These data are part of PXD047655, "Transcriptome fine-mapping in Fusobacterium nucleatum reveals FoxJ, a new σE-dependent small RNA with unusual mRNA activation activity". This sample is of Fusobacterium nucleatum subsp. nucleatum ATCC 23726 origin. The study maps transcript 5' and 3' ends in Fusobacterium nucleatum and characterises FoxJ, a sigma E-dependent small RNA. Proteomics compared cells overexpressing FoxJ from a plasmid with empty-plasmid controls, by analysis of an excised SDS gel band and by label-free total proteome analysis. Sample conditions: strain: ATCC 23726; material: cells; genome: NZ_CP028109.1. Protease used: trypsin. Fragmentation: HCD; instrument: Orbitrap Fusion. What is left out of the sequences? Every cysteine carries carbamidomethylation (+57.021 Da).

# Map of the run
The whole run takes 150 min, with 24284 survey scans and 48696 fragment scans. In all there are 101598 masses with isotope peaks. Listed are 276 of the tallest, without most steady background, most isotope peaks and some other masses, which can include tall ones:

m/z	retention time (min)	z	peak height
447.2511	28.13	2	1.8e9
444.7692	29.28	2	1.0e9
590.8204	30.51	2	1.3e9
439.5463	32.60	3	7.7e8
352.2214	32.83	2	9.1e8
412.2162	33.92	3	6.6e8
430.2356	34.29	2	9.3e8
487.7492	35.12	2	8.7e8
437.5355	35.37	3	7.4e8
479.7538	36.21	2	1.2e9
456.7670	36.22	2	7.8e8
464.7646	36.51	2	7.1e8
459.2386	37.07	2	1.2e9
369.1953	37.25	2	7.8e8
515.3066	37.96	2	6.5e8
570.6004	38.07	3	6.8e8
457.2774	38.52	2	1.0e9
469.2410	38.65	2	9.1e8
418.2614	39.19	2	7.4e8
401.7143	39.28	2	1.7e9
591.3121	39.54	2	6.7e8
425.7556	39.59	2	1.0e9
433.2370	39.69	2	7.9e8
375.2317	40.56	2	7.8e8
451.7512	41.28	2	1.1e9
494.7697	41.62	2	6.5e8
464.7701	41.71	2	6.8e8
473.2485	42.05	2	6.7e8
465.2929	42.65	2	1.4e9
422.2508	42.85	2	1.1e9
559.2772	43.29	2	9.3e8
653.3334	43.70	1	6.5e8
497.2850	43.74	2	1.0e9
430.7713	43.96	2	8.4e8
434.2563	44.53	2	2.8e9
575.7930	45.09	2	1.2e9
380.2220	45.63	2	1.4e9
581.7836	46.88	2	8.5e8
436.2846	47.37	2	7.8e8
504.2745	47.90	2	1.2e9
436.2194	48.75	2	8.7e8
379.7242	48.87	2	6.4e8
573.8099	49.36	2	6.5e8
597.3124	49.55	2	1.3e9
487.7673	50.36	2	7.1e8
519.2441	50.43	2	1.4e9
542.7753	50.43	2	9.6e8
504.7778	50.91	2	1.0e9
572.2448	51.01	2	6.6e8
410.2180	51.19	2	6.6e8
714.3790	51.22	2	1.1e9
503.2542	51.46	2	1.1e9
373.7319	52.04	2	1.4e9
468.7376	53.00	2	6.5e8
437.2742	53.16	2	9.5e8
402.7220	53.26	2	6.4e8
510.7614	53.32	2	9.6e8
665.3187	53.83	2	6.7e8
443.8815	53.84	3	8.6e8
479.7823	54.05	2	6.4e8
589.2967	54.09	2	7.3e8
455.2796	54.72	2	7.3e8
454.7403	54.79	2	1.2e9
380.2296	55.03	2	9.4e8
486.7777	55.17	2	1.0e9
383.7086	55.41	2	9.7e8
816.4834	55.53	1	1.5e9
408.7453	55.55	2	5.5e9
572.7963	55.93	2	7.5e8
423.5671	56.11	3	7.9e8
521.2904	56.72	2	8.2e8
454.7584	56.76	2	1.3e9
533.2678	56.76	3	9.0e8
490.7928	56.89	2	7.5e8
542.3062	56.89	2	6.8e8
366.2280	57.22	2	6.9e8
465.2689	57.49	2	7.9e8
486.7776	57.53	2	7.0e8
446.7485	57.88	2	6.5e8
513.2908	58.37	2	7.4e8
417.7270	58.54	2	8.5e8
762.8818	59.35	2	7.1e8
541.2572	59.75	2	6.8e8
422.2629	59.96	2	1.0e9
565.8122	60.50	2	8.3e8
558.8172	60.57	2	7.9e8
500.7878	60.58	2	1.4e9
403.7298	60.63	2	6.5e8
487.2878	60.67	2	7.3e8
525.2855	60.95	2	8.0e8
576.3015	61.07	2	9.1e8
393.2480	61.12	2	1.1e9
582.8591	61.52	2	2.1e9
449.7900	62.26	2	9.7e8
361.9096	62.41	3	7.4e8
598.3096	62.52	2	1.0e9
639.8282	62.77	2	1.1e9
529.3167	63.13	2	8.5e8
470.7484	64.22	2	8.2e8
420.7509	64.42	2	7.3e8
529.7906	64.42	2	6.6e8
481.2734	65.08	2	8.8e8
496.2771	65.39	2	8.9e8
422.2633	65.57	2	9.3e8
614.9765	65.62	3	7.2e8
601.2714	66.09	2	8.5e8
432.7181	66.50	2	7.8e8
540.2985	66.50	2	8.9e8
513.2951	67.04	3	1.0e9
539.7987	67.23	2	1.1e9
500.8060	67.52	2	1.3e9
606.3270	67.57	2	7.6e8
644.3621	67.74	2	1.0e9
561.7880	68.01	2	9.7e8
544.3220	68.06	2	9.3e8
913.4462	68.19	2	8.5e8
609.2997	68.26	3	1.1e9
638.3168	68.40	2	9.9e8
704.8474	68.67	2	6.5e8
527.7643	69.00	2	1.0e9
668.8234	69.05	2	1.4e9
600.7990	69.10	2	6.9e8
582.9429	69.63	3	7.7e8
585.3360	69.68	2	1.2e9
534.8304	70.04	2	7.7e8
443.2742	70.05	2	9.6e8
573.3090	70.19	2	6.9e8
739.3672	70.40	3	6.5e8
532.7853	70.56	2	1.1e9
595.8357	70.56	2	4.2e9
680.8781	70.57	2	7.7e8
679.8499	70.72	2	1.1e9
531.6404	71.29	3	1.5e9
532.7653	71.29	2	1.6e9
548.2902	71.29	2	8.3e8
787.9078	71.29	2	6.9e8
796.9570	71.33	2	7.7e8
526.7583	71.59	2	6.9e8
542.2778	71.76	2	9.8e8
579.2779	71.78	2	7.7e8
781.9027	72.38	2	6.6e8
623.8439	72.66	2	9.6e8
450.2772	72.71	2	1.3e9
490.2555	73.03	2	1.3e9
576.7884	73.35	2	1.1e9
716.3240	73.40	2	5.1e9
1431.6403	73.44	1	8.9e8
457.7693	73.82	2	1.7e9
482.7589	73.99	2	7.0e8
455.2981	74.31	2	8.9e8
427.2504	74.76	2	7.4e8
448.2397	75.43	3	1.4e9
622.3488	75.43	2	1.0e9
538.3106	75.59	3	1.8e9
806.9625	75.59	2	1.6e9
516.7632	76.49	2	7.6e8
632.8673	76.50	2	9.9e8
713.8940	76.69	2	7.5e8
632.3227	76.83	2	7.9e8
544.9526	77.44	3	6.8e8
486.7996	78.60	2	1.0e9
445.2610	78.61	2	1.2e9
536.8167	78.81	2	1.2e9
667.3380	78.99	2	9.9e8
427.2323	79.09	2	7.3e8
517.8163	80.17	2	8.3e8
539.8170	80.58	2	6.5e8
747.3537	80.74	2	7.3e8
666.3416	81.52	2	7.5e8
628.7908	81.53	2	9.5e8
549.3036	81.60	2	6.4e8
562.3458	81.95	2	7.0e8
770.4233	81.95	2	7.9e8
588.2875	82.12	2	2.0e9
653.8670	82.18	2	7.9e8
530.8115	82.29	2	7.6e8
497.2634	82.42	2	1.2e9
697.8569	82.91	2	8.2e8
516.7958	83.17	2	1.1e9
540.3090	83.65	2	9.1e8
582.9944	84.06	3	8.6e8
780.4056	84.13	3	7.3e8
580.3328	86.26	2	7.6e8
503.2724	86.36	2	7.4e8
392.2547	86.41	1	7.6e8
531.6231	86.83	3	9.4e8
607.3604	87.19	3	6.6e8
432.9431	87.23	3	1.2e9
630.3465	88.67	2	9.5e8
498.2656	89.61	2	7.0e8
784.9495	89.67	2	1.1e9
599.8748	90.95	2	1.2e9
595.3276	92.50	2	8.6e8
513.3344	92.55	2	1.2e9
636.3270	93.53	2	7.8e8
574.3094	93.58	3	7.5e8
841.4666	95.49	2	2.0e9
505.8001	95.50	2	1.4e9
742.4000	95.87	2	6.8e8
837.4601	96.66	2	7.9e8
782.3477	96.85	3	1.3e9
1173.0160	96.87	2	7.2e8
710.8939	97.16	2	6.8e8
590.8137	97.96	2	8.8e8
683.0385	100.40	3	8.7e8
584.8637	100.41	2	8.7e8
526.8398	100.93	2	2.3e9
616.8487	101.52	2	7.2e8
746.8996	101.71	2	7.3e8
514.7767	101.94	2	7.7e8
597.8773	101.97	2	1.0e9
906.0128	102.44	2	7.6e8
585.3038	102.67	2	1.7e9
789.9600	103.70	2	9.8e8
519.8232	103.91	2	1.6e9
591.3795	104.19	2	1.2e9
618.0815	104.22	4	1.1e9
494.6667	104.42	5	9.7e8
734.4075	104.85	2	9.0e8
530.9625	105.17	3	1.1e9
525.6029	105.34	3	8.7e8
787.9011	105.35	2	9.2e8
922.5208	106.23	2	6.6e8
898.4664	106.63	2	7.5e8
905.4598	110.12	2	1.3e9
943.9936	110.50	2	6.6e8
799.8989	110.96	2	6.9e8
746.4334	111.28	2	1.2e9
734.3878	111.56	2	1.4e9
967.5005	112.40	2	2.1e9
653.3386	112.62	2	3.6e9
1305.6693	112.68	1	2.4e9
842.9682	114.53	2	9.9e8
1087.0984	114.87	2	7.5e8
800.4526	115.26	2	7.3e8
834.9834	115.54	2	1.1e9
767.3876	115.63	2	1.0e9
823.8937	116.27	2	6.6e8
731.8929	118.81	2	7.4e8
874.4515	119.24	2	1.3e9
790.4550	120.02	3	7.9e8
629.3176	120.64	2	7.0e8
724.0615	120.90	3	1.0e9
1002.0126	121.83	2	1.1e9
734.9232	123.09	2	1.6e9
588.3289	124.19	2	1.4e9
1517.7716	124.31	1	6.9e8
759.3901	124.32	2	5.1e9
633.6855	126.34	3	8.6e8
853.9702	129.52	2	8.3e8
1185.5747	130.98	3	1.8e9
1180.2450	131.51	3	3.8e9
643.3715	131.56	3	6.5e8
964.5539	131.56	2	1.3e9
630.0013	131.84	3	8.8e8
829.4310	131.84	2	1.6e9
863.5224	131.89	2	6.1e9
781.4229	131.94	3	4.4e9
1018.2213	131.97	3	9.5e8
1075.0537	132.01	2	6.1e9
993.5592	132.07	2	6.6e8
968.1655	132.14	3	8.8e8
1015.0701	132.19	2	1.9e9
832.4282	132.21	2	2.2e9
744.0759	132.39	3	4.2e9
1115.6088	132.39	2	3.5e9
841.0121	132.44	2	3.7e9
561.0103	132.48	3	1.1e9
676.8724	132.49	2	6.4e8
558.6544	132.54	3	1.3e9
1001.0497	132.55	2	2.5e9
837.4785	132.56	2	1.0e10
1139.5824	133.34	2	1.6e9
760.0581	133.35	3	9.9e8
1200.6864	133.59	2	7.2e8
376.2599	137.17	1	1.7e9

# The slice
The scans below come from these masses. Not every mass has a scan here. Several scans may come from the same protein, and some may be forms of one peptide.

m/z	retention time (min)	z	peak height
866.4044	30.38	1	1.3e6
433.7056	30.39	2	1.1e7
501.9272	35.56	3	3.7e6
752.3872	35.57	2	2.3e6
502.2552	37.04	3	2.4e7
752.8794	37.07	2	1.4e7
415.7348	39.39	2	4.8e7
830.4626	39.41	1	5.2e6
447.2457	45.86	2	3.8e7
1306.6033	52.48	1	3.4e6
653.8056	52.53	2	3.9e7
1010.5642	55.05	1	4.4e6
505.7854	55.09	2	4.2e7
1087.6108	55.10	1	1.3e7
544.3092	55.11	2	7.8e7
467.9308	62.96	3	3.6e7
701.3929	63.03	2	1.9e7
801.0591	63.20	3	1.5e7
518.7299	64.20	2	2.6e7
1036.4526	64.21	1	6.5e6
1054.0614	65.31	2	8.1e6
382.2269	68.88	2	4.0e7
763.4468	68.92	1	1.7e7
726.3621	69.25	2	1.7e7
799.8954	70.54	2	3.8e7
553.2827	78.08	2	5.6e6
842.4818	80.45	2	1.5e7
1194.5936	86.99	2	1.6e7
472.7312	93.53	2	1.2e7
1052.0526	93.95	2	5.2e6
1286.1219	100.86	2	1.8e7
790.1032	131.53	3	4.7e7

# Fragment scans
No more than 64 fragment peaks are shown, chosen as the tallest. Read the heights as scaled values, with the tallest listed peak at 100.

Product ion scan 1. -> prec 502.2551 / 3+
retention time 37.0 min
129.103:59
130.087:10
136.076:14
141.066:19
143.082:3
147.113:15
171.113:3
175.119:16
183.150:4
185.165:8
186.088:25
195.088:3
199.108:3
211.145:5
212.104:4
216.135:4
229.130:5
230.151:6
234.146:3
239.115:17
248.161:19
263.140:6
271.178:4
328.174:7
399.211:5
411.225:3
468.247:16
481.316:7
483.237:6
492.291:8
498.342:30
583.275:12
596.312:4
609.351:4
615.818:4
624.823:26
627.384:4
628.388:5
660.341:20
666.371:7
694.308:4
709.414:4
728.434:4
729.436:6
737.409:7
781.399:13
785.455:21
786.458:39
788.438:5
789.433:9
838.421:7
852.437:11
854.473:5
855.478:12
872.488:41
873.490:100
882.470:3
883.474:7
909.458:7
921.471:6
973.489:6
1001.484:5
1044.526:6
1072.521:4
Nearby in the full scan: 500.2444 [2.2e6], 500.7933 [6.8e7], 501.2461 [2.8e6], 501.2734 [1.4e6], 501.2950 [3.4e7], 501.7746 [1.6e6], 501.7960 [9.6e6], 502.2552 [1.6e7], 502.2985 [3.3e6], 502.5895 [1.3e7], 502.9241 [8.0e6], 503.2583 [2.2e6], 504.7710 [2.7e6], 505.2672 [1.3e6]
Ions assigned: 147.113 is y1 | 248.161 is y2 | 411.225 is y3 | 468.247 is y4 | 583.275 is y5 | 921.471 is y8 | 596.312 is y10++ | 624.823 is y11++ | 660.341 is y12++ | 186.088 is b3 | 129.103 is y1-H2O | 130.087 is y1-NH3 | 230.151 is y2-H2O | 694.308 is y6-NH3 | 615.818 is y11-H2O++ | 239.115 is b4-H2O | 328.174 is internal GNR | 399.211 is internal AGNR | 136.076 is Imm-Y
Peptide: GGAAGNRPLQN(deam)GYTK
Match probability: 99%
Source protein: Autotransporter domain-containing protein (HMPREF0397_1414, D5RDX9)

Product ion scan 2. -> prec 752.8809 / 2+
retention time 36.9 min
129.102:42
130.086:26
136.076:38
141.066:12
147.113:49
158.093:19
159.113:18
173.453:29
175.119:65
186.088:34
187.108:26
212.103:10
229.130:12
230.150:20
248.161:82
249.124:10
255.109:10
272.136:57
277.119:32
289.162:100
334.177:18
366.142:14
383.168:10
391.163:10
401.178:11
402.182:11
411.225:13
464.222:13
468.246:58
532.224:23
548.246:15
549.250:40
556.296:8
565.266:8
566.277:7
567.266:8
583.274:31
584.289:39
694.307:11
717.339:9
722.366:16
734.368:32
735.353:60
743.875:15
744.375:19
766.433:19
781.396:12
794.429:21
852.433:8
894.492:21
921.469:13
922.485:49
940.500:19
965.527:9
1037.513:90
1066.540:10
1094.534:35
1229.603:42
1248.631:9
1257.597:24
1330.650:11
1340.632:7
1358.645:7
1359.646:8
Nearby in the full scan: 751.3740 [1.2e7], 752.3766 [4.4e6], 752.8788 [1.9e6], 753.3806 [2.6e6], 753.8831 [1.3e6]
The same neutral mass as scan 1, at another charge and at about the same time. Recurring here: that scan's b3, y1, y2, y3, y4, y5 and y8.
Ions assigned: 147.113 is y1 | 248.161 is y2 | 411.225 is y3 | 468.246 is y4 | 583.274 is y5 | 921.469 is y8 | 1248.631 is y11 | 186.088 is b3 | 584.289 is b7 | 794.429 is b9 | 922.485 is b10 | 1037.513 is b11 | 1094.534 is b12 | 1257.597 is b13 | 1358.645 is b14 | 129.102 is y1-H2O | 130.086 is y1-NH3 | 230.150 is y2-H2O | 565.266 is y5-H2O | 694.307 is y6-NH3 | 566.277 is b7-H2O | 567.266 is b7-NH3 | 1340.632 is b14-H2O | 158.093 is a3 | 556.296 is a7 | 766.433 is a9 | 894.492 is a10 | 1066.540 is a12 | 1229.603 is a13 | 1330.650 is a14 | 743.875 is precursor-H2O++ | 136.076 is Imm-Y | 744.375 is precursor-H2O++ isotope | 1359.646 is b14 isotope
Peptide: GGAAGNRPLQN(deam)GYTK
Match probability: 99%
Source protein: Autotransporter domain-containing protein (HMPREF0397_1414, D5RDX9)

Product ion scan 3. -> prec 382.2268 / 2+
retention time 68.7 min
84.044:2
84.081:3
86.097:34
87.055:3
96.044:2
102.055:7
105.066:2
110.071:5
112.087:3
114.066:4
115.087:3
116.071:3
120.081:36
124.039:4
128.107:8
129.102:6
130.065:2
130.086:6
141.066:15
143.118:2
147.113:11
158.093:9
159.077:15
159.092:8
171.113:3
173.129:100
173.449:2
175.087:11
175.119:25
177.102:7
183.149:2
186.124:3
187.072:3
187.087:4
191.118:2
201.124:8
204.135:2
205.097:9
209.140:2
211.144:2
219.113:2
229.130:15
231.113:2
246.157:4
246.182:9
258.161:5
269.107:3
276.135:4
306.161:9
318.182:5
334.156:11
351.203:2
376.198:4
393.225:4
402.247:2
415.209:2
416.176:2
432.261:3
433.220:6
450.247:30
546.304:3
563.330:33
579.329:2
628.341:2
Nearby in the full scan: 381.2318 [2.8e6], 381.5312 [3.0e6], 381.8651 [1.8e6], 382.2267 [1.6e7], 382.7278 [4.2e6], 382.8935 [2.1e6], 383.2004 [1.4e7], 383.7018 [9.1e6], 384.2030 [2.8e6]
Ions assigned: 175.119 is y1 | 246.157 is y2 | 393.225 is y3 | 450.247 is y4 | 563.330 is y5 | 201.124 is b2 | 158.093 is y1-NH3 | 229.130 is y2-NH3 | 376.198 is y3-NH3 | 433.220 is y4-NH3 | 546.304 is y5-NH3 | 173.129 is a2 | 143.118 is internal IG-CO | 171.113 is internal IG | 177.102 is internal GF-CO | 191.118 is internal FA-CO | 205.097 is internal GF | 219.113 is internal FA | 276.135 is internal GFA | 318.182 is internal IGF | 86.097 is Imm-L/I | 112.087 is Imm-R-NH3 | 120.081 is Imm-F
Peptide: SIIGFAR
Match probability: 98%
Source protein: Autotransporter domain-containing protein (HMPREF0397_1414, D5RDX9)

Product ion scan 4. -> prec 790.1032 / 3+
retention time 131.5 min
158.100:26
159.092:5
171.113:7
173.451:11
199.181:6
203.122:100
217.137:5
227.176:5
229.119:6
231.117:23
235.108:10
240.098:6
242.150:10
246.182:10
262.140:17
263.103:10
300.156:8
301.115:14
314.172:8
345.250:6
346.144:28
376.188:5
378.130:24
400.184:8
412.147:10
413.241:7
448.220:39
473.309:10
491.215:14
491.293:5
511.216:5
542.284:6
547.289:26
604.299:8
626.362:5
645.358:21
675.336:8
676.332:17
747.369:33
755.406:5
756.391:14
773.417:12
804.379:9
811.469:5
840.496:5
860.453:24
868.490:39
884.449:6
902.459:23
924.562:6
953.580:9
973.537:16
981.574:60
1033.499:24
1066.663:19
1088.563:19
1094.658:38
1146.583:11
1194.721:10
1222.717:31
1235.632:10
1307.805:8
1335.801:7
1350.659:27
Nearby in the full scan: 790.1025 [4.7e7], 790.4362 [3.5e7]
Ions assigned: 246.182 is y2 | 345.250 is y3 | 473.309 is y4 | 645.358 is y6 | 773.417 is y7 | 902.459 is y8 | 1033.499 is y9 | 1146.583 is y10 | 171.113 is b2 | 300.156 is b3 | 626.362 is b6 | 868.490 is b8 | 981.574 is b9 | 491.293 is b9++ | 1094.658 is b10 | 1222.717 is b11 | 1335.801 is b12 | 755.406 is y7-H2O | 756.391 is y7-NH3 | 884.449 is y8-H2O | 840.496 is a8 | 953.580 is a9 | 1066.663 is a10 | 1194.721 is a11 | 1307.805 is a12 | 301.115 is internal QGD | 400.184 is internal GDQV | 413.241 is internal LEGL
Peptide: GLEGLRLELIQLMEQGDQVVK
Match probability: 99%
Source protein: Autotransporter domain-containing protein (HMPREF0397_1414, D5RDX9)
Probably co-isolated: MVDFDLLAEVWDK, charge 2, m/z 790.89; its peaks: 231.117 is b2 | 262.140 is y2 | 346.144 is b3 | 448.220 is y3 | 547.289 is y4 | 676.332 is y5 | 747.369 is y6 | 860.453 is y7 | 973.537 is y8 | 1088.563 is y9 | 1235.632 is y10 | 1350.659 is y11

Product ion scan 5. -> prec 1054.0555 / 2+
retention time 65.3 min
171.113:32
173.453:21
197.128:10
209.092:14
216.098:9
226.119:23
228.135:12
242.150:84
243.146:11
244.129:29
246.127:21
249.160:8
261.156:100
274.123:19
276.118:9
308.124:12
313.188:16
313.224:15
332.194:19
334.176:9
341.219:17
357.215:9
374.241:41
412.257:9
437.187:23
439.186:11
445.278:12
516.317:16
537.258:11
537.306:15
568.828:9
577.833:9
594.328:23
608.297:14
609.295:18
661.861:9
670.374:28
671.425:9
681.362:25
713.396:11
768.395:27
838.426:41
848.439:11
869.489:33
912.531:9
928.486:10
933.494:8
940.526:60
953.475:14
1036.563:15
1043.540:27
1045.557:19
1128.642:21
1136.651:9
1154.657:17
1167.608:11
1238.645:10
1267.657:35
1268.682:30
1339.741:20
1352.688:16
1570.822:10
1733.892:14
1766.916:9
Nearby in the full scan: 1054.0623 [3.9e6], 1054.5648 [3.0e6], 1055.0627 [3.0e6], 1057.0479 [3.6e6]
Ions assigned: 261.156 is y2 | 374.241 is y3 | 537.306 is y4 | 594.328 is y5 | 681.362 is y6 | 768.395 is y7 | 953.475 is y9 | 1167.608 is y11 | 1238.645 is y12 | 1352.688 is y13 | 848.439 is y16++ | 1766.916 is y17 | 933.494 is y18++ | 171.113 is b2 | 242.150 is b3 | 341.219 is b4 | 412.257 is b5 | 869.489 is b9 | 940.526 is b10 | 1154.657 is b12 | 577.833 is b12++ | 1339.741 is b14 | 670.374 is b14++ | 1570.822 is b17 | 1733.892 is b18 | 243.146 is y2-H2O | 244.129 is y2-NH3 | 357.215 is y3-NH3 | 1136.651 is b12-H2O | 568.828 is b12-H2O++ | 661.861 is b14-NH3++ | 313.224 is a4 | 912.531 is a10 | 1045.557 is precursor-NH3++ | 216.098 is internal TN | 228.135 is internal IN | 308.124 is internal SGY | 334.176 is internal GYI
Peptide: GLAVASNK(me)NAITNASSGYINK
Match probability: 85%
Source protein: Autotransporter domain-containing protein (HMPREF0397_1414, D5RDX9)

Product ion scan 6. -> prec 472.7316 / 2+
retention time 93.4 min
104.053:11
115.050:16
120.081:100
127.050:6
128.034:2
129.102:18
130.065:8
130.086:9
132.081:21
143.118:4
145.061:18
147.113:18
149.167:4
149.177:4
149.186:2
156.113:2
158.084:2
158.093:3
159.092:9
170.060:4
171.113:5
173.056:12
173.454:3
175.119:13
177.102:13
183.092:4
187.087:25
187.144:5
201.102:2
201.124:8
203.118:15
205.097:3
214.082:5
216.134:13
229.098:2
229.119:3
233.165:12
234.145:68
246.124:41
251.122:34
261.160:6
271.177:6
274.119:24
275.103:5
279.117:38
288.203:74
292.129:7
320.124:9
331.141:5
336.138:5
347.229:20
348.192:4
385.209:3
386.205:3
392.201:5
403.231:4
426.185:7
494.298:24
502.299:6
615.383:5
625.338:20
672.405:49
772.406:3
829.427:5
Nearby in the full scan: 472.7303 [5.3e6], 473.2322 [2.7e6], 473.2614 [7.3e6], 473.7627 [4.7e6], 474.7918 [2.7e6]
Ions assigned: 147.113 is y1 | 234.145 is y2 | 347.229 is y3 | 494.298 is y4 | 625.338 is y5 | 772.406 is y6 | 829.427 is y7 | 173.056 is b2 | 320.124 is b3 | 129.102 is y1-H2O | 130.086 is y1-NH3 | 216.134 is y2-H2O | 145.061 is a2 | 292.129 is a3 | 336.138 is internal GFM | 348.192 is internal FIS | 392.201 is internal MFI | 426.185 is internal FMF | 104.053 is Imm-M | 120.081 is Imm-F
Peptide: N(deam)GFMFISK
Match probability: 99%
Source protein: Autotransporter domain-containing protein (HMPREF0397_1414, D5RDX9)

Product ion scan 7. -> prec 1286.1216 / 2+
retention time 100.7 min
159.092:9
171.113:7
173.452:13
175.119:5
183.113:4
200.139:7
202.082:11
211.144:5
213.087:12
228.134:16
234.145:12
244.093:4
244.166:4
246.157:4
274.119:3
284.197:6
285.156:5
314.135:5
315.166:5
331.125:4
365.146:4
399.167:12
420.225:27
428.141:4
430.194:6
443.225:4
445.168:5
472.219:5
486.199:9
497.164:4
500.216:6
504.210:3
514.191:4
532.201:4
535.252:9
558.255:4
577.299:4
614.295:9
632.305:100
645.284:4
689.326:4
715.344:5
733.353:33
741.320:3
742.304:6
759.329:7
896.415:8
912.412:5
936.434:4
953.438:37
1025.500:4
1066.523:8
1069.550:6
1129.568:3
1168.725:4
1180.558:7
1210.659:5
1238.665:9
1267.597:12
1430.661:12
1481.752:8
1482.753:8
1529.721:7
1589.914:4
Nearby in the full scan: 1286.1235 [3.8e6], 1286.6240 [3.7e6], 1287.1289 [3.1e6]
Ions assigned: 234.145 is y2 | 420.225 is y3 | 535.252 is y4 | 632.305 is y5 | 733.353 is y6 | 896.415 is y7 | 953.438 is y8 | 1066.523 is y9 | 1180.558 is y10 | 1267.597 is y11 | 1430.661 is y12 | 1529.721 is y13 | 171.113 is b2 | 284.197 is b3 | 614.295 is y5-H2O | 715.344 is y6-H2O | 912.412 is b10-NH3 | 1025.500 is b11-NH3 | 200.139 is internal IN-CO | 202.082 is internal NS | 213.087 is internal PD | 228.134 is internal IN | 244.093 is internal DGA | 274.119 is internal WS | 285.156 is internal NIG | 314.135 is internal TPD | 315.166 is internal INS | 331.125 is internal SDGA | 365.146 is internal YSN | 399.167 is internal PDW | 430.194 is internal INSD | 486.199 is internal PDWS | 500.216 is internal TPDW | 159.092 is Imm-W
Peptide: GIINSDGASNIVYSNIGYTPDWSK
Match probability: 99%
Source protein: Autotransporter domain-containing protein (HMPREF0397_1414, D5RDX9)

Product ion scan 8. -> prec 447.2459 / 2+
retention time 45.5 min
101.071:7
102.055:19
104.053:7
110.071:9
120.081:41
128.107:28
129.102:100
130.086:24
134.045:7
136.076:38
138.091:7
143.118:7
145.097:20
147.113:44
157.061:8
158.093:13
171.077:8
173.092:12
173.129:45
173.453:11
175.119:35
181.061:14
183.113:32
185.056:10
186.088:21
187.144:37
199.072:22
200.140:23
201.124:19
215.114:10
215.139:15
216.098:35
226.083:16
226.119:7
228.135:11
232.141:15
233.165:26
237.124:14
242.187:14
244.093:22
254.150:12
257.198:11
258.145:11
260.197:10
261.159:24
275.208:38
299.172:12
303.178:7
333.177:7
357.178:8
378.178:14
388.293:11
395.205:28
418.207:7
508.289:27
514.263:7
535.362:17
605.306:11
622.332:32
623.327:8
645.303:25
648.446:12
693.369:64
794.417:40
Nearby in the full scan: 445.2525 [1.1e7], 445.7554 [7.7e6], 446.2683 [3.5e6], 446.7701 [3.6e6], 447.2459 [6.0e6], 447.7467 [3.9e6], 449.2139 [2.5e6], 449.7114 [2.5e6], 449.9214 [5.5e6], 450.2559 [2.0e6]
Ions assigned: 175.119 is y1 | 232.141 is y2 | 395.205 is y3 | 508.289 is y4 | 622.332 is y5 | 693.369 is y6 | 794.417 is y7 | 201.124 is b2 | 158.093 is y1-NH3 | 215.114 is y2-NH3 | 378.178 is y3-NH3 | 605.306 is y5-NH3 | 183.113 is b2-H2O | 254.150 is b3-H2O | 173.129 is a2 | 299.172 is internal ANL | 136.076 is Imm-Y
Peptide: VTANLYGR
Match probability: 99%
Source protein: Autotransporter domain-containing protein (HMPREF0397_1414, D5RDX9)

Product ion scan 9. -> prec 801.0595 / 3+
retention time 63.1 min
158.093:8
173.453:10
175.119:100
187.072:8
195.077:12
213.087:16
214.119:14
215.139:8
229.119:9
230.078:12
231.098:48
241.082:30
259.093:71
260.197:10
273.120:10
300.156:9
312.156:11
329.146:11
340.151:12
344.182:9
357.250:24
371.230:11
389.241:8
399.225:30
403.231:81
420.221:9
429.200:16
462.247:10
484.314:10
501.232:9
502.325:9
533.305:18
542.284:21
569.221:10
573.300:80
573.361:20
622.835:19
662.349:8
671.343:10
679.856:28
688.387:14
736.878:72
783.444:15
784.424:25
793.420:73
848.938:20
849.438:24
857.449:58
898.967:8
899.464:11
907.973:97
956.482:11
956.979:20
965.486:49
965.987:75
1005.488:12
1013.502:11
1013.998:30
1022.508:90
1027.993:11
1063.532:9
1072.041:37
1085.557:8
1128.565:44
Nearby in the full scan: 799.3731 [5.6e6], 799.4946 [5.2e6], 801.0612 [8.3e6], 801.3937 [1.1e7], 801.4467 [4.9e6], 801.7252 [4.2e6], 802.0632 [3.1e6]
Ions assigned: 175.119 is y1 | 420.221 is y4 | 533.305 is y5 | 662.349 is y6 | 573.300 is y10++ | 622.835 is y11++ | 679.856 is y12++ | 736.878 is y13++ | 793.420 is y14++ | 857.449 is y15++ | 907.973 is y16++ | 965.486 is y17++ | 1022.508 is y18++ | 1072.041 is y19++ | 259.093 is b2 | 158.093 is y1-NH3 | 1128.565 is y10-NH3 | 671.343 is y12-NH3++ | 848.938 is y15-NH3++ | 898.967 is y16-H2O++ | 899.464 is y16-NH3++ | 956.482 is y17-H2O++ | 956.979 is y17-NH3++ | 1013.502 is y18-H2O++ | 1013.998 is y18-NH3++ | 1063.532 is y19-NH3++ | 241.082 is b2-H2O | 340.151 is b3-H2O | 569.221 is b5-H2O | 231.098 is a2 | 214.119 is internal VN | 229.119 is internal EV | 230.078 is internal ND | 329.146 is internal VND | 849.438 is y15-NH3++ isotope | 965.987 is y17++ isotope
Peptide: EEVNDTQLNNVPTREEIASSR
Match probability: 99%
Source protein: Autotransporter domain-containing protein (HMPREF0397_1414, D5RDX9)

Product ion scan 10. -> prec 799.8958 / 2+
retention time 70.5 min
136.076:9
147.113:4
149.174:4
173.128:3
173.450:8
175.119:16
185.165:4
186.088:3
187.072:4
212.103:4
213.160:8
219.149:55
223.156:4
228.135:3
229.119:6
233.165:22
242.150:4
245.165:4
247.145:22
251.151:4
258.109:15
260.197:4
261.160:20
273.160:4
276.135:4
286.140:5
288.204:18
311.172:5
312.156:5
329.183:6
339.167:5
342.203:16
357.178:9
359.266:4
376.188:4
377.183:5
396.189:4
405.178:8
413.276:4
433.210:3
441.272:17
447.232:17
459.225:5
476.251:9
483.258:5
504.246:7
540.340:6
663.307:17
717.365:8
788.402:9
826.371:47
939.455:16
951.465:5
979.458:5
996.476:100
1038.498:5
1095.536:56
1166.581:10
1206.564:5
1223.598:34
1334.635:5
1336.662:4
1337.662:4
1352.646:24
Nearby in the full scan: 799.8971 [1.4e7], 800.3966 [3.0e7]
Ions assigned: 175.119 is y1 | 447.232 is y4 | 663.307 is y6 | 826.371 is y7 | 939.455 is y8 | 996.476 is y9 | 1095.536 is y10 | 1166.581 is y11 | 1223.598 is y12 | 1352.646 is y13 | 247.145 is b2 | 376.188 is b3 | 433.210 is b4 | 504.246 is b5 | 405.178 is y7-NH3++ | 979.458 is y9-NH3 | 1334.635 is y13-H2O | 219.149 is a2 | 476.251 is a5 | 186.088 is internal GQ | 187.072 is internal EG | 228.135 is internal GAV | 229.119 is internal VE | 258.109 is internal EGA | 286.140 is internal VEG | 357.178 is internal VEGA | 136.076 is Imm-Y
Peptide: FVEGAVGIYSESGQR
Match probability: 99%
Source protein: Autotransporter domain-containing protein (HMPREF0397_1414, D5RDX9)

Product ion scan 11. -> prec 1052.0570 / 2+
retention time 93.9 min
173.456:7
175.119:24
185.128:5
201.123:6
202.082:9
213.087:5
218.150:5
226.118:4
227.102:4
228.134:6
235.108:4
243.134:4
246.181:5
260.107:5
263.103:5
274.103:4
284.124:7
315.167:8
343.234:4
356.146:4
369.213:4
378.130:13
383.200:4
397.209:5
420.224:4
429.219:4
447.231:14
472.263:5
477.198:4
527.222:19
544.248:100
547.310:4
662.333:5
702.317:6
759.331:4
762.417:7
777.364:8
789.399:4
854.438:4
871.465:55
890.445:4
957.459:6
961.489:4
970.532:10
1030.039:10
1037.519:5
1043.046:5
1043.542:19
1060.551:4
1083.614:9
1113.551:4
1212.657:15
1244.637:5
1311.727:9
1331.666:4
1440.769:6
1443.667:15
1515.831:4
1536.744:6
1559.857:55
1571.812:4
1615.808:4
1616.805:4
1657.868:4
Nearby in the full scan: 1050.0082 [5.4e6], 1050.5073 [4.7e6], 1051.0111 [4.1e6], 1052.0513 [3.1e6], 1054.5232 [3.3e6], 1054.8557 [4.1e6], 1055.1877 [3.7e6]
Ions assigned: 175.119 is y1 | 1559.857 is y14 | 429.219 is b4 | 544.248 is b5 | 702.317 is b7 | 420.224 is y3-NH3 | 1657.868 is y15-NH3 | 527.222 is b5-NH3 | 1536.744 is b15-NH3 | 1043.046 is precursor-H2O++ | 1043.542 is precursor-NH3++ | 201.123 is internal LS | 202.082 is internal SN | 228.134 is internal NL | 274.103 is internal TN(deam)G | 315.167 is internal NLS
Peptide: RGNTN(deam)GTPVNLSNLNIYVR
Match probability: 60%
Source protein: Autotransporter domain-containing protein (HMPREF0397_1414, D5RDX9), if the peptide is right

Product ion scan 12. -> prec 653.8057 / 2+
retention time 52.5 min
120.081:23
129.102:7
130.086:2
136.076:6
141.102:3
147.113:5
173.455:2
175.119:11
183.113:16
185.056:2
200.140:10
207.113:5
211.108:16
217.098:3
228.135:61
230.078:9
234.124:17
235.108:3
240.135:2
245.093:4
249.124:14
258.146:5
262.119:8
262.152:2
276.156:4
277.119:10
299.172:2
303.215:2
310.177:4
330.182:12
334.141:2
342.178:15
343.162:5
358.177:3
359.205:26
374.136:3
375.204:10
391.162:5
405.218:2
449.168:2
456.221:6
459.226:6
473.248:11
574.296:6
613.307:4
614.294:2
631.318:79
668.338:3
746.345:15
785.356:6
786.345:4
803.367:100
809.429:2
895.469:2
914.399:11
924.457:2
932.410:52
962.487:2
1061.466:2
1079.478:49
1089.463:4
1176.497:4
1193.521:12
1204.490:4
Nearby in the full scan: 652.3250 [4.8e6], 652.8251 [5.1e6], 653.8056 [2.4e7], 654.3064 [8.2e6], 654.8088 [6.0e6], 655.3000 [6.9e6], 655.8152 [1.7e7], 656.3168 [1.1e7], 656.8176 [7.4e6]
Ions assigned: 175.119 is y1 | 262.152 is y2 | 359.205 is y3 | 473.248 is y4 | 574.296 is y5 | 631.318 is y6 | 746.345 is y7 | 803.367 is y8 | 932.410 is y9 | 1079.478 is y10 | 1193.521 is y11 | 228.135 is b2 | 375.204 is b3 | 342.178 is y3-NH3 | 456.221 is y4-NH3 | 613.307 is y6-H2O | 614.294 is y6-NH3 | 785.356 is y8-H2O | 786.345 is y8-NH3 | 914.399 is y9-H2O | 1061.466 is y10-H2O | 1176.497 is y11-NH3 | 211.108 is b2-NH3 | 358.177 is b3-NH3 | 200.140 is a2 | 230.078 is internal GDG | 234.124 is internal NF-CO | 249.124 is internal FE-CO | 262.119 is internal NF | 277.119 is internal FE | 334.141 is internal FEG | 391.162 is internal NFE | 449.168 is internal FEGD | 120.081 is Imm-F
Peptide: INFEGDGTNPSR
Match probability: 99%
Source protein: Autotransporter domain-containing protein (HMPREF0397_1414, D5RDX9)

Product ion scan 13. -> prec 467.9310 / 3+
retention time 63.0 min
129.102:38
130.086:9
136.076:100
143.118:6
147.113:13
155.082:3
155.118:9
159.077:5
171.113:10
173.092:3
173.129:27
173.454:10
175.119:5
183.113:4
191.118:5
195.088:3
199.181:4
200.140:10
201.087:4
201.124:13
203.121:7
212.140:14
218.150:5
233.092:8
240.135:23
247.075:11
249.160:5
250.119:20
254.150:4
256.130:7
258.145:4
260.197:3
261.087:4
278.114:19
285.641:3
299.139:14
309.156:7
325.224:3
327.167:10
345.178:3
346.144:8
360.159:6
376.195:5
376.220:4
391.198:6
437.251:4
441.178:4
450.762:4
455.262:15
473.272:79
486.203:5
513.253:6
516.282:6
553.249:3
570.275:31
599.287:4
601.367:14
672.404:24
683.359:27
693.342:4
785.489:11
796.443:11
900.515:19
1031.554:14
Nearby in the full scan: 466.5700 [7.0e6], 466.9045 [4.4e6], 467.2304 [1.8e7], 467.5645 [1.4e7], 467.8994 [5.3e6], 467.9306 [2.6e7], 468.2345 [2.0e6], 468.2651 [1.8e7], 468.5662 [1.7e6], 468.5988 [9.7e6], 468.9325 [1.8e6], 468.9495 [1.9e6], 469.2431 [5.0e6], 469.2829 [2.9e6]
Ions assigned: 147.113 is y1 | 218.150 is y2 | 376.220 is y4 | 473.272 is y5 | 601.367 is y6 | 672.404 is y7 | 785.489 is y8 | 900.515 is y9 | 450.762 is y9++ | 1031.554 is y10 | 516.282 is y10++ | 171.113 is b2 | 129.102 is y1-H2O | 130.086 is y1-NH3 | 200.140 is y2-H2O | 201.124 is y2-NH3 | 455.262 is y5-H2O | 254.150 is b3-H2O | 599.287 is b6-H2O | 143.118 is a2 | 240.135 is internal GTV-H2O | 256.130 is internal PGT | 258.145 is internal GTV | 327.167 is internal PGTA | 346.144 is internal VMD | 360.159 is internal MDI
Peptide: LGTVMDIAKPGTAK
Match probability: 99%
Source protein: Autotransporter domain-containing protein (HMPREF0397_1414, D5RDX9)
Probably co-isolated: YYNYLIGHNSR, charge 3, m/z 467.23; its peaks: 175.119 is y1 | 376.195 is y3 | 441.178 is b3 | 513.253 is y4 | 570.275 is y5 | 683.359 is y6 | 796.443 is y7

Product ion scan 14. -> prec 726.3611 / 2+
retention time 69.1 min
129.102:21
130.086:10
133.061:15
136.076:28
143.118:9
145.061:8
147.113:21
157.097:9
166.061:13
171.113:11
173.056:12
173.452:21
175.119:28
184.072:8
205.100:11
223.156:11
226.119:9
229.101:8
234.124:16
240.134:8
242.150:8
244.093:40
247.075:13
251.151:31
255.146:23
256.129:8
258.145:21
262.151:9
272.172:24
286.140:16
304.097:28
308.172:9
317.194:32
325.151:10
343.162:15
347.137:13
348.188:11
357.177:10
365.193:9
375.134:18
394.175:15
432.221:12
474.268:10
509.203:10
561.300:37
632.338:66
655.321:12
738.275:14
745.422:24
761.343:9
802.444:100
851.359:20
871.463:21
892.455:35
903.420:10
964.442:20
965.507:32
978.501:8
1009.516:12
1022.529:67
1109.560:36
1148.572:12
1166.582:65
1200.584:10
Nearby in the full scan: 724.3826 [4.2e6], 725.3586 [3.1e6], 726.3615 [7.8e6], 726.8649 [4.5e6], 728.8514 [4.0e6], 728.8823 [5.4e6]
Ions assigned: 175.119 is y1 | 272.172 is y2 | 474.268 is y4 | 561.300 is y5 | 632.338 is y6 | 745.422 is y7 | 802.444 is y8 | 965.507 is y9 | 1022.529 is y10 | 1109.560 is y11 | 1166.582 is y12 | 173.056 is b2 | 286.140 is b3 | 343.162 is b4 | 255.146 is y2-NH3 | 1148.572 is y12-H2O | 325.151 is b4-H2O | 145.061 is a2 | 258.145 is a3 | 143.118 is internal GL-CO | 171.113 is internal GL | 242.150 is internal GLA | 136.076 is Imm-Y
Peptide: N(deam)GLGSGYGLASTTPR
Match probability: 95%
Source protein: Autotransporter domain-containing protein (HMPREF0397_1414, D5RDX9)

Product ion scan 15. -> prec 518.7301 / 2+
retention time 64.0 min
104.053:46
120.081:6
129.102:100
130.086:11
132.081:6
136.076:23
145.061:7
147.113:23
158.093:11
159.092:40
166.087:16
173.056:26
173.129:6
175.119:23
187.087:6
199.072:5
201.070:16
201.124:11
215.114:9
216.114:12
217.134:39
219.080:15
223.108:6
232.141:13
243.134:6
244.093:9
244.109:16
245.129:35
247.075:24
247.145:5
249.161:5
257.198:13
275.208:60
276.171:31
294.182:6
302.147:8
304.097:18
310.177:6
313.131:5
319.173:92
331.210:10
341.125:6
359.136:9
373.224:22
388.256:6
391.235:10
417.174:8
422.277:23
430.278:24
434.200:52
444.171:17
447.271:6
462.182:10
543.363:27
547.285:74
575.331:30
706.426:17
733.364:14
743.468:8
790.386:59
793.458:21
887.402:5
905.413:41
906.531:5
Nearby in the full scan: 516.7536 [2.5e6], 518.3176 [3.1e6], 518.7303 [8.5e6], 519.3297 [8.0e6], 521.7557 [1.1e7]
Ions assigned: 175.119 is y1 | 232.141 is y2 | 319.173 is y3 | 434.200 is y4 | 547.285 is y5 | 733.364 is y6 | 790.386 is y7 | 905.413 is y8 | 247.075 is b2 | 304.097 is b3 | 158.093 is y1-NH3 | 215.114 is y2-NH3 | 302.147 is y3-NH3 | 417.174 is y4-NH3 | 887.402 is y8-H2O | 219.080 is a2 | 145.061 is internal SG | 173.056 is internal DG | 216.114 is internal GW-CO | 244.109 is internal GW | 359.136 is internal DGW | 104.053 is Imm-M | 159.092 is Imm-W
Peptide: MDGWIDSGR
Match probability: 99%
Source protein: Autotransporter domain-containing protein (HMPREF0397_1414, D5RDX9)

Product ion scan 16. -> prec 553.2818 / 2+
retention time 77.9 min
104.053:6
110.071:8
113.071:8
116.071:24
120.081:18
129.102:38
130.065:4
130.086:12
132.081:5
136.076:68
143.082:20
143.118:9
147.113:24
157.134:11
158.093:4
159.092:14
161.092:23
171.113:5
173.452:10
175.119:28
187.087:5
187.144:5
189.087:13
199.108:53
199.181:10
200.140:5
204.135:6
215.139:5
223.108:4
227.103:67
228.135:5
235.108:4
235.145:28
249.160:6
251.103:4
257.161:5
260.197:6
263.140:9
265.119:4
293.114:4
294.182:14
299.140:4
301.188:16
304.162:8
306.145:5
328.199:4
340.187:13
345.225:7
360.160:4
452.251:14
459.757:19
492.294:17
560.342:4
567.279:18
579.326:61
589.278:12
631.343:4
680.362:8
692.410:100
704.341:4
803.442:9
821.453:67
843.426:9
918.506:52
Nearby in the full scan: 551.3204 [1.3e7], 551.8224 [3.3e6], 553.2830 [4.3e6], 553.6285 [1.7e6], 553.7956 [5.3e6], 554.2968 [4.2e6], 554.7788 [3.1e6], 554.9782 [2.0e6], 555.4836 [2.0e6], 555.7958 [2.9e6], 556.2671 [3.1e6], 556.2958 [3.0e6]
Ions assigned: 147.113 is y1 | 294.182 is y2 | 452.251 is y4 | 567.279 is y5 | 680.362 is y6 | 843.426 is y7 | 263.140 is b2 | 129.102 is y1-H2O | 130.086 is y1-NH3 | 235.145 is a2 | 306.145 is internal GTF | 120.081 is Imm-F | 136.076 is Imm-Y
Peptide: VYYLN(deam)GTFK
Match probability: 95%
Source protein: Autotransporter domain-containing protein (HMPREF0397_1414, D5RDX9)

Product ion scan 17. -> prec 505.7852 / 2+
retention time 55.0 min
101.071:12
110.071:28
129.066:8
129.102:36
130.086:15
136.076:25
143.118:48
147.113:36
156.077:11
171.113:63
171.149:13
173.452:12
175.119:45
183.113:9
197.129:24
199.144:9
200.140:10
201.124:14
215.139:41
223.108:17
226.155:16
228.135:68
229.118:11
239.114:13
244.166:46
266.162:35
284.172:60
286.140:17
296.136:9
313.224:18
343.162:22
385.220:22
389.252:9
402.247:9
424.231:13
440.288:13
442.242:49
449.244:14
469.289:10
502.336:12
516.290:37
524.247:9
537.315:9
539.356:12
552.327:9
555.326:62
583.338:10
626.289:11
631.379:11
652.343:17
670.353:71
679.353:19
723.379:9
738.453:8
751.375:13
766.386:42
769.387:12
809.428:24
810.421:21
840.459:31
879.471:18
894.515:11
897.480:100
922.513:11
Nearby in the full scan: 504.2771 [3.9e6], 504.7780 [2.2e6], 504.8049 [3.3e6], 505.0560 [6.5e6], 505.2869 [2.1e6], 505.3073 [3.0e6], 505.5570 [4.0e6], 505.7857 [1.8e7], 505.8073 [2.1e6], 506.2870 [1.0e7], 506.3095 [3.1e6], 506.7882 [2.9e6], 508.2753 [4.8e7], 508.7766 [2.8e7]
Ions assigned: 147.113 is y1 | 284.172 is y2 | 385.220 is y3 | 442.242 is y4 | 555.326 is y5 | 670.353 is y6 | 840.459 is y8 | 897.480 is y9 | 449.244 is y9++ | 171.113 is b2 | 228.135 is b3 | 129.102 is y1-H2O | 130.086 is y1-NH3 | 266.162 is y2-H2O | 424.231 is y4-H2O | 537.315 is y5-H2O | 652.343 is y6-H2O | 879.471 is y9-H2O | 143.118 is a2 | 200.140 is a3 | 201.124 is internal LD-CO | 229.118 is internal LD | 239.114 is internal TH | 286.140 is internal GLD | 296.136 is internal GTH | 343.162 is internal GGLD | 110.071 is Imm-H
Peptide: LGGLDLGTHK
Match probability: 99%
Source protein: Autotransporter domain-containing protein (HMPREF0397_1414, D5RDX9)

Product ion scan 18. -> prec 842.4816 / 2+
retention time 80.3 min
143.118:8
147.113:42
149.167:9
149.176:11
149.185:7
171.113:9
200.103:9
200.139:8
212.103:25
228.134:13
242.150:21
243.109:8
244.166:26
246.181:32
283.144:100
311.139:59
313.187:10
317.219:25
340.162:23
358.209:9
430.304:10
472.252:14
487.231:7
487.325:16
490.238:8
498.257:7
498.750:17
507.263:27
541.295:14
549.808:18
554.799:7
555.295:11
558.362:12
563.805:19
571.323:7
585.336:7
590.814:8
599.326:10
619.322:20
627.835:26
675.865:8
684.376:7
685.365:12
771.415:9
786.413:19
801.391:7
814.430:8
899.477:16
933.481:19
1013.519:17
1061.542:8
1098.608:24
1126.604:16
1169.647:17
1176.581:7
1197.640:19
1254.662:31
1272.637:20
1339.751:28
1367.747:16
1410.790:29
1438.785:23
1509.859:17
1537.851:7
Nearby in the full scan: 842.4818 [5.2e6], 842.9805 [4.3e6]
Ions assigned: 147.113 is y1 | 246.181 is y2 | 317.219 is y3 | 430.304 is y4 | 487.325 is y5 | 558.362 is y6 | 242.150 is b2 | 585.336 is b5 | 771.415 is b6 | 899.477 is b7 | 1013.519 is b8 | 507.263 is b8++ | 1126.604 is b9 | 563.805 is b9++ | 1197.640 is b10 | 599.326 is b10++ | 1254.662 is b11 | 627.835 is b11++ | 1367.747 is b12 | 684.376 is b12++ | 1438.785 is b13 | 1537.851 is b14 | 498.257 is b8-H2O++ | 498.750 is b8-NH3++ | 554.799 is b9-H2O++ | 555.295 is b9-NH3++ | 590.814 is b10-NH3++ | 619.322 is b11-NH3++ | 675.865 is b12-NH3++ | 1098.608 is a9 | 1169.647 is a10 | 1339.751 is a12 | 1410.790 is a13 | 1509.859 is a14 | 143.118 is internal GL-CO | 171.113 is internal GL | 200.139 is internal NI-CO | 228.134 is internal NI | 243.109 is internal QN | 313.187 is internal AGLA
Peptide: (ac)-AKTNKWQNIAGLAVK
Match probability: 55%
Source protein: a variant or close relative of Autotransporter domain-containing protein (HMPREF0397_1414, D5RDX9), if the peptide is right

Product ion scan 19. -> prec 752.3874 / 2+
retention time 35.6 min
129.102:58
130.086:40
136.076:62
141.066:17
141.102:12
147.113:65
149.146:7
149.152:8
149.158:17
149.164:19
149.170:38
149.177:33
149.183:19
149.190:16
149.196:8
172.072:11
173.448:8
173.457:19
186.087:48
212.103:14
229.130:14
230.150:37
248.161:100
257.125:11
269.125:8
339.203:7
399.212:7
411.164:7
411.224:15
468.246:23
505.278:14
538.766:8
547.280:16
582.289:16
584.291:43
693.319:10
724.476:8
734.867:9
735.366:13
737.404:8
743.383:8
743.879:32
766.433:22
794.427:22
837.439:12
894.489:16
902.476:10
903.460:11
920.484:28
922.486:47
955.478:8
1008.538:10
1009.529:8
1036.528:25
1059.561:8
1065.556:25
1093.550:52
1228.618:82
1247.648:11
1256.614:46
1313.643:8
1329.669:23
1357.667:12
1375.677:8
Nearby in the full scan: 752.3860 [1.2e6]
Relative to scan 1, this peptide measures about 0.98 Da lighter. The peaks in common include that scan's b3, y1, y2, y3 and y4. Shifted by that mass: scan 1's y5 to 582.289, y8 to 920.484.
Ions assigned: 147.113 is y1 | 248.161 is y2 | 411.224 is y3 | 468.246 is y4 | 582.289 is y5 | 920.484 is y8 | 1247.648 is y11 | 186.087 is b3 | 257.125 is b4 | 584.291 is b7 | 794.427 is b9 | 922.486 is b10 | 1036.528 is b11 | 1093.550 is b12 | 547.280 is b12++ | 1256.614 is b13 | 1357.667 is b14 | 129.102 is y1-H2O | 130.086 is y1-NH3 | 230.150 is y2-H2O | 693.319 is y6-NH3 | 902.476 is y8-H2O | 903.460 is y8-NH3 | 1059.561 is y9-NH3 | 411.164 is b6-NH3 | 538.766 is b12-NH3++ | 229.130 is a4 | 766.433 is a9 | 894.489 is a10 | 1008.538 is a11 | 1065.556 is a12 | 1228.618 is a13 | 1329.669 is a14 | 743.383 is precursor-H2O++ | 743.879 is precursor-NH3++ | 172.072 is internal GN | 339.203 is internal PLQ | 399.212 is internal AGNR | 136.076 is Imm-Y
Peptide: GGAAGNRPLQNGYTK
Match probability: 99%
Source protein: Autotransporter domain-containing protein (HMPREF0397_1414, D5RDX9)

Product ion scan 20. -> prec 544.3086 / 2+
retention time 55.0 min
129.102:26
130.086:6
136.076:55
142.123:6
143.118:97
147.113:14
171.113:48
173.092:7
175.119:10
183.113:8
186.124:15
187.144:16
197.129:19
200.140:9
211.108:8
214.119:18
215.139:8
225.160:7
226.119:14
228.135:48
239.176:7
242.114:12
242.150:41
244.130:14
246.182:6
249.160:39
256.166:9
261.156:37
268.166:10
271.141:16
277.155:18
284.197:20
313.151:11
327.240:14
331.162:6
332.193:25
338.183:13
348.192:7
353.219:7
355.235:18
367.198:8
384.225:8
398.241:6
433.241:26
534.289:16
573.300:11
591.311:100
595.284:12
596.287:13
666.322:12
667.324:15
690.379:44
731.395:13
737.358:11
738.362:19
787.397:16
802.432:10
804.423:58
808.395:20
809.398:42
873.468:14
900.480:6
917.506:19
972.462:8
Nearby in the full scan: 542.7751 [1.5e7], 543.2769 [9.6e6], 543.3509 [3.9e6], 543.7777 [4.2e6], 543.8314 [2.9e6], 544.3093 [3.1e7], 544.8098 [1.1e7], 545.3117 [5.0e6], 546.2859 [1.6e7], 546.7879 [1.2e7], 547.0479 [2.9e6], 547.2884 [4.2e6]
Ions assigned: 147.113 is y1 | 261.156 is y2 | 332.193 is y3 | 433.241 is y4 | 534.289 is y5 | 591.311 is y6 | 690.379 is y7 | 804.423 is y8 | 917.506 is y9 | 171.113 is b2 | 284.197 is b3 | 398.241 is b4 | 129.102 is y1-H2O | 130.086 is y1-NH3 | 244.130 is y2-NH3 | 573.300 is y6-H2O | 787.397 is y8-NH3 | 900.480 is y9-NH3 | 143.118 is a2 | 173.092 is internal TA | 186.124 is internal NV-CO | 200.140 is internal IN-CO | 214.119 is internal NV | 228.135 is internal IN | 271.141 is internal NVG | 331.162 is internal GTTA | 384.225 is internal INVG
Peptide: GIINVGTTANK
Match probability: 99%
Source protein: Autotransporter domain-containing protein (HMPREF0397_1414, D5RDX9)
Probably co-isolated: LYAAAGAEYR, charge 2, m/z 542.78; its peaks: 175.119 is y1 | 277.155 is b2 | 338.183 is y2 | 348.192 is b3 | 595.284 is y5 | 666.322 is y6 | 737.358 is y7 | 808.395 is y8

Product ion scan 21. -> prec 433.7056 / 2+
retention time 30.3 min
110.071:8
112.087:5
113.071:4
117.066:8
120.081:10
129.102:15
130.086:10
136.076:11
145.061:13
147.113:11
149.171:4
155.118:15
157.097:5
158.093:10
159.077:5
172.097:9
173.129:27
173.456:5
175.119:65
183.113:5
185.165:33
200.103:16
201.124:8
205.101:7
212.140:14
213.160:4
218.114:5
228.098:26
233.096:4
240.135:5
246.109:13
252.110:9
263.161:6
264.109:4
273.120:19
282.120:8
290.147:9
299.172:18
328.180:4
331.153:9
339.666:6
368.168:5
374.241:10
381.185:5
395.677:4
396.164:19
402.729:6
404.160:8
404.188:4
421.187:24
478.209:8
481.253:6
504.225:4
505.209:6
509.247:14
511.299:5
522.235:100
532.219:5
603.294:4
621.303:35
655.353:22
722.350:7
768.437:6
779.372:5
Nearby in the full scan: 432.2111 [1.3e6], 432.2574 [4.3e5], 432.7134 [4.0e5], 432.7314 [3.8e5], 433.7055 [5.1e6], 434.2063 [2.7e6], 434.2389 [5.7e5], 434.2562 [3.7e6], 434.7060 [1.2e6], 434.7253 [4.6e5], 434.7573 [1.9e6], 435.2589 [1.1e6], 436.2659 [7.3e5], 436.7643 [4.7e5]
Ions assigned: 175.119 is y1 | 290.147 is y2 | 421.187 is y3 | 522.235 is y4 | 621.303 is y5 | 722.350 is y6 | 779.372 is y7 | 145.061 is b2 | 246.109 is b3 | 158.093 is y1-NH3 | 273.120 is y2-NH3 | 404.160 is y3-NH3 | 504.225 is y4-H2O | 505.209 is y4-NH3 | 603.294 is y5-H2O | 381.185 is y7-H2O++ | 228.098 is b3-H2O | 117.066 is a2 | 218.114 is a3 | 159.077 is internal GT | 173.129 is internal TV-CO | 183.113 is internal TV-H2O | 201.124 is internal TV | 205.101 is internal TM-CO | 233.096 is internal TM | 112.087 is Imm-R-NH3
Peptide: SGTVTMDR
Match probability: 99%
Source protein: Autotransporter domain-containing protein (HMPREF0397_1414, D5RDX9)
Probably co-isolated: VLGSHNLK, charge 2, m/z 434.26; its peaks: 147.113 is y1 | 213.160 is b2 | 374.241 is y3 | 511.299 is y4 | 655.353 is y6 | 768.437 is y7

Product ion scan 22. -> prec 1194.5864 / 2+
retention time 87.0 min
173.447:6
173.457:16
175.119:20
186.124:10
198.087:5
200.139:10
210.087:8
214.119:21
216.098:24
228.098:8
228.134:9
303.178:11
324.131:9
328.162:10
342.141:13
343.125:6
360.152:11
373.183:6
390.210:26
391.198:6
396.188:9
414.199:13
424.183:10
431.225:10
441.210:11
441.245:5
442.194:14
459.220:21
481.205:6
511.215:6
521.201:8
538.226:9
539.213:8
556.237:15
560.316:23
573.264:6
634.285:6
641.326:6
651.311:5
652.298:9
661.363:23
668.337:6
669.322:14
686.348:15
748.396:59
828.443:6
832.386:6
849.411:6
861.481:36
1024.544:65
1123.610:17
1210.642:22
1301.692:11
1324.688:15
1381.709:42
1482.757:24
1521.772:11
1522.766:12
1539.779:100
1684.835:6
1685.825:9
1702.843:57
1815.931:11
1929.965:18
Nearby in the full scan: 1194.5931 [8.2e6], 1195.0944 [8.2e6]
Ions assigned: 175.119 is y1 | 303.178 is y3 | 390.210 is y4 | 560.316 is y6 | 661.363 is y7 | 748.396 is y8 | 861.481 is y9 | 1024.544 is y10 | 1123.610 is y11 | 1210.642 is y12 | 1324.688 is y13 | 1381.709 is y14 | 1482.757 is y15 | 1539.779 is y16 | 1702.843 is y17 | 1815.931 is y18 | 1929.965 is y19 | 360.152 is b4 | 459.220 is b5 | 573.264 is b6 | 686.348 is b7 | 849.411 is b8 | 373.183 is y4-NH3 | 1521.772 is y16-H2O | 1684.835 is y17-H2O | 1685.825 is y17-NH3 | 228.098 is b3-H2O | 342.141 is b4-H2O | 343.125 is b4-NH3 | 441.210 is b5-H2O | 442.194 is b5-NH3 | 556.237 is b6-NH3 | 668.337 is b7-H2O | 669.322 is b7-NH3 | 832.386 is b8-NH3 | 431.225 is a5 | 186.124 is internal NV-CO | 198.087 is internal TN-H2O | 200.139 is internal NL-CO | 214.119 is internal NV | 216.098 is internal TN | 228.134 is internal NL | 328.162 is internal NVN | 391.198 is internal NLY | 441.245 is internal NVNL | 1522.766 is y16-H2O isotope
Peptide: GSTNVNLYGTGNSVYLSTGISGAR
Match probability: 90%
Source protein: Autotransporter domain-containing protein (HMPREF0397_1414, D5RDX9)

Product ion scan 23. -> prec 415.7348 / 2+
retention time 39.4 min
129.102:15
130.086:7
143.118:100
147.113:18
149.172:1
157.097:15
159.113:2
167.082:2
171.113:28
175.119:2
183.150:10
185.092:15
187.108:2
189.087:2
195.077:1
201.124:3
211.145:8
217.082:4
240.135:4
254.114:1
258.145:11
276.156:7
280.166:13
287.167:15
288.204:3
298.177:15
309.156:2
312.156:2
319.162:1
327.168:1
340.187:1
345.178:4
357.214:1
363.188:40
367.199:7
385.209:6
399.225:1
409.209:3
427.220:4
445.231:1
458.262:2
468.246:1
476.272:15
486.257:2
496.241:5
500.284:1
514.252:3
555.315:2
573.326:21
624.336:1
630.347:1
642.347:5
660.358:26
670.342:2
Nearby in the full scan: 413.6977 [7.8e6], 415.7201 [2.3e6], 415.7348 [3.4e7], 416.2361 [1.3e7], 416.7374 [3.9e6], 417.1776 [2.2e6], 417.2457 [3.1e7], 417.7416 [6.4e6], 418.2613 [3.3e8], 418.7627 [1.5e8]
Ions assigned: 147.113 is y1 | 276.156 is y2 | 363.188 is y3 | 476.272 is y4 | 573.326 is y5 | 287.167 is y5++ | 660.358 is y6 | 171.113 is b2 | 258.145 is b3 | 555.315 is b6 | 129.102 is y1-H2O | 130.086 is y1-NH3 | 345.178 is y3-H2O | 458.262 is y4-H2O | 642.347 is y6-H2O | 240.135 is b3-H2O | 143.118 is a2 | 157.097 is internal SP-CO | 159.113 is internal VS-CO | 167.082 is internal SP-H2O | 183.150 is internal PL-CO | 185.092 is internal SP | 187.108 is internal VS | 189.087 is internal SE-CO | 201.124 is internal LS | 211.145 is internal PL | 217.082 is internal SE | 280.166 is internal SPL-H2O | 298.177 is internal SPL | 385.209 is internal SPLS | 427.220 is internal PLSE
Peptide: AVSPLSEK
Match probability: 99%
Source protein: Autotransporter domain-containing protein (HMPREF0397_1414, D5RDX9)

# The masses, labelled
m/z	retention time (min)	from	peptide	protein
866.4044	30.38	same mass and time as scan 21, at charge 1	SGTVTMDR	Autotransporter domain-containing protein (D5RDX9)
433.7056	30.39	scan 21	SGTVTMDR	Autotransporter domain-containing protein (D5RDX9)
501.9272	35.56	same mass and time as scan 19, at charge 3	GGAAGNRPLQNGYTK	Autotransporter domain-containing protein (D5RDX9)
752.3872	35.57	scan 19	GGAAGNRPLQNGYTK	Autotransporter domain-containing protein (D5RDX9)
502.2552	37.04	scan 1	GGAAGNRPLQN(deam)GYTK	Autotransporter domain-containing protein (D5RDX9)
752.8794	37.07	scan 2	GGAAGNRPLQN(deam)GYTK	Autotransporter domain-containing protein (D5RDX9)
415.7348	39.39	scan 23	AVSPLSEK	Autotransporter domain-containing protein (D5RDX9)
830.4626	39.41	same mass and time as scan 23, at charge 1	AVSPLSEK	Autotransporter domain-containing protein (D5RDX9)
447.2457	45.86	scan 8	VTANLYGR	Autotransporter domain-containing protein (D5RDX9)
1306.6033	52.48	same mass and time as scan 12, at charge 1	INFEGDGTNPSR	Autotransporter domain-containing protein (D5RDX9)
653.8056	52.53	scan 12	INFEGDGTNPSR	Autotransporter domain-containing protein (D5RDX9)
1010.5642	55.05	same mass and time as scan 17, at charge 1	LGGLDLGTHK	Autotransporter domain-containing protein (D5RDX9)
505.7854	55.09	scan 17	LGGLDLGTHK	Autotransporter domain-containing protein (D5RDX9)
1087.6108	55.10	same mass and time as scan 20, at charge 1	GIINVGTTANK	Autotransporter domain-containing protein (D5RDX9)
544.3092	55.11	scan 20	GIINVGTTANK	Autotransporter domain-containing protein (D5RDX9)
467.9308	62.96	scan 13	LGTVMDIAKPGTAK	Autotransporter domain-containing protein (D5RDX9)
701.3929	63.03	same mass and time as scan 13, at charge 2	LGTVMDIAKPGTAK	Autotransporter domain-containing protein (D5RDX9)
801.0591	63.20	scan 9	EEVNDTQLNNVPTREEIASSR	Autotransporter domain-containing protein (D5RDX9)
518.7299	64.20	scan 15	MDGWIDSGR	Autotransporter domain-containing protein (D5RDX9)
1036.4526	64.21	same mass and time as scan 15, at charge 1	MDGWIDSGR	Autotransporter domain-containing protein (D5RDX9)
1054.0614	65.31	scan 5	GLAVASNK(me)NAITNASSGYINK	Autotransporter domain-containing protein (D5RDX9)
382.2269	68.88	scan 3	SIIGFAR	Autotransporter domain-containing protein (D5RDX9)
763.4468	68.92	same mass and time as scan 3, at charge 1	SIIGFAR	Autotransporter domain-containing protein (D5RDX9)
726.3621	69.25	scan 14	N(deam)GLGSGYGLASTTPR	Autotransporter domain-containing protein (D5RDX9)
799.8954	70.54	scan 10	FVEGAVGIYSESGQR	Autotransporter domain-containing protein (D5RDX9)
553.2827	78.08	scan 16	VYYLN(deam)GTFK	Autotransporter domain-containing protein (D5RDX9)
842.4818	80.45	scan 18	(ac)-AKTNKWQNIAGLAVK (uncertain)	a variant or close relative of Autotransporter domain-containing protein (D5RDX9), if the peptide is right
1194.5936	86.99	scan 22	GSTNVNLYGTGNSVYLSTGISGAR	Autotransporter domain-containing protein (D5RDX9)
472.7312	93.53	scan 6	N(deam)GFMFISK	Autotransporter domain-containing protein (D5RDX9)
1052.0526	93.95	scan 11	RGNTN(deam)GTPVNLSNLNIYVR (uncertain)	Autotransporter domain-containing protein (D5RDX9), if the peptide is right
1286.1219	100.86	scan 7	GIINSDGASNIVYSNIGYTPDWSK	Autotransporter domain-containing protein (D5RDX9)
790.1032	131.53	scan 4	GLEGLRLELIQLMEQGDQVVK	Autotransporter domain-containing protein (D5RDX9)

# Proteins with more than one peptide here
- Scans 1, 2, 3, 4, 5, 6, 7, 8, 9, 10, 12, 13, 14, 15, 16, 17, 19, 20, 21, 22 and 23: 19 peptides of Autotransporter domain-containing protein (HMPREF0397_1414, D5RDX9). These scans cover residues 42-62, 86-106, 153-160, 179-193, 393-401, 433-440, 451-458, 501-524, 530-553, 560-574, 680-694, 745-766, 862-872, 882-888, 1012-1023, 1094-1103, 1106-1114 and 1153-1173 of its 2072 residues. Scans 11 and 18 may belong here too.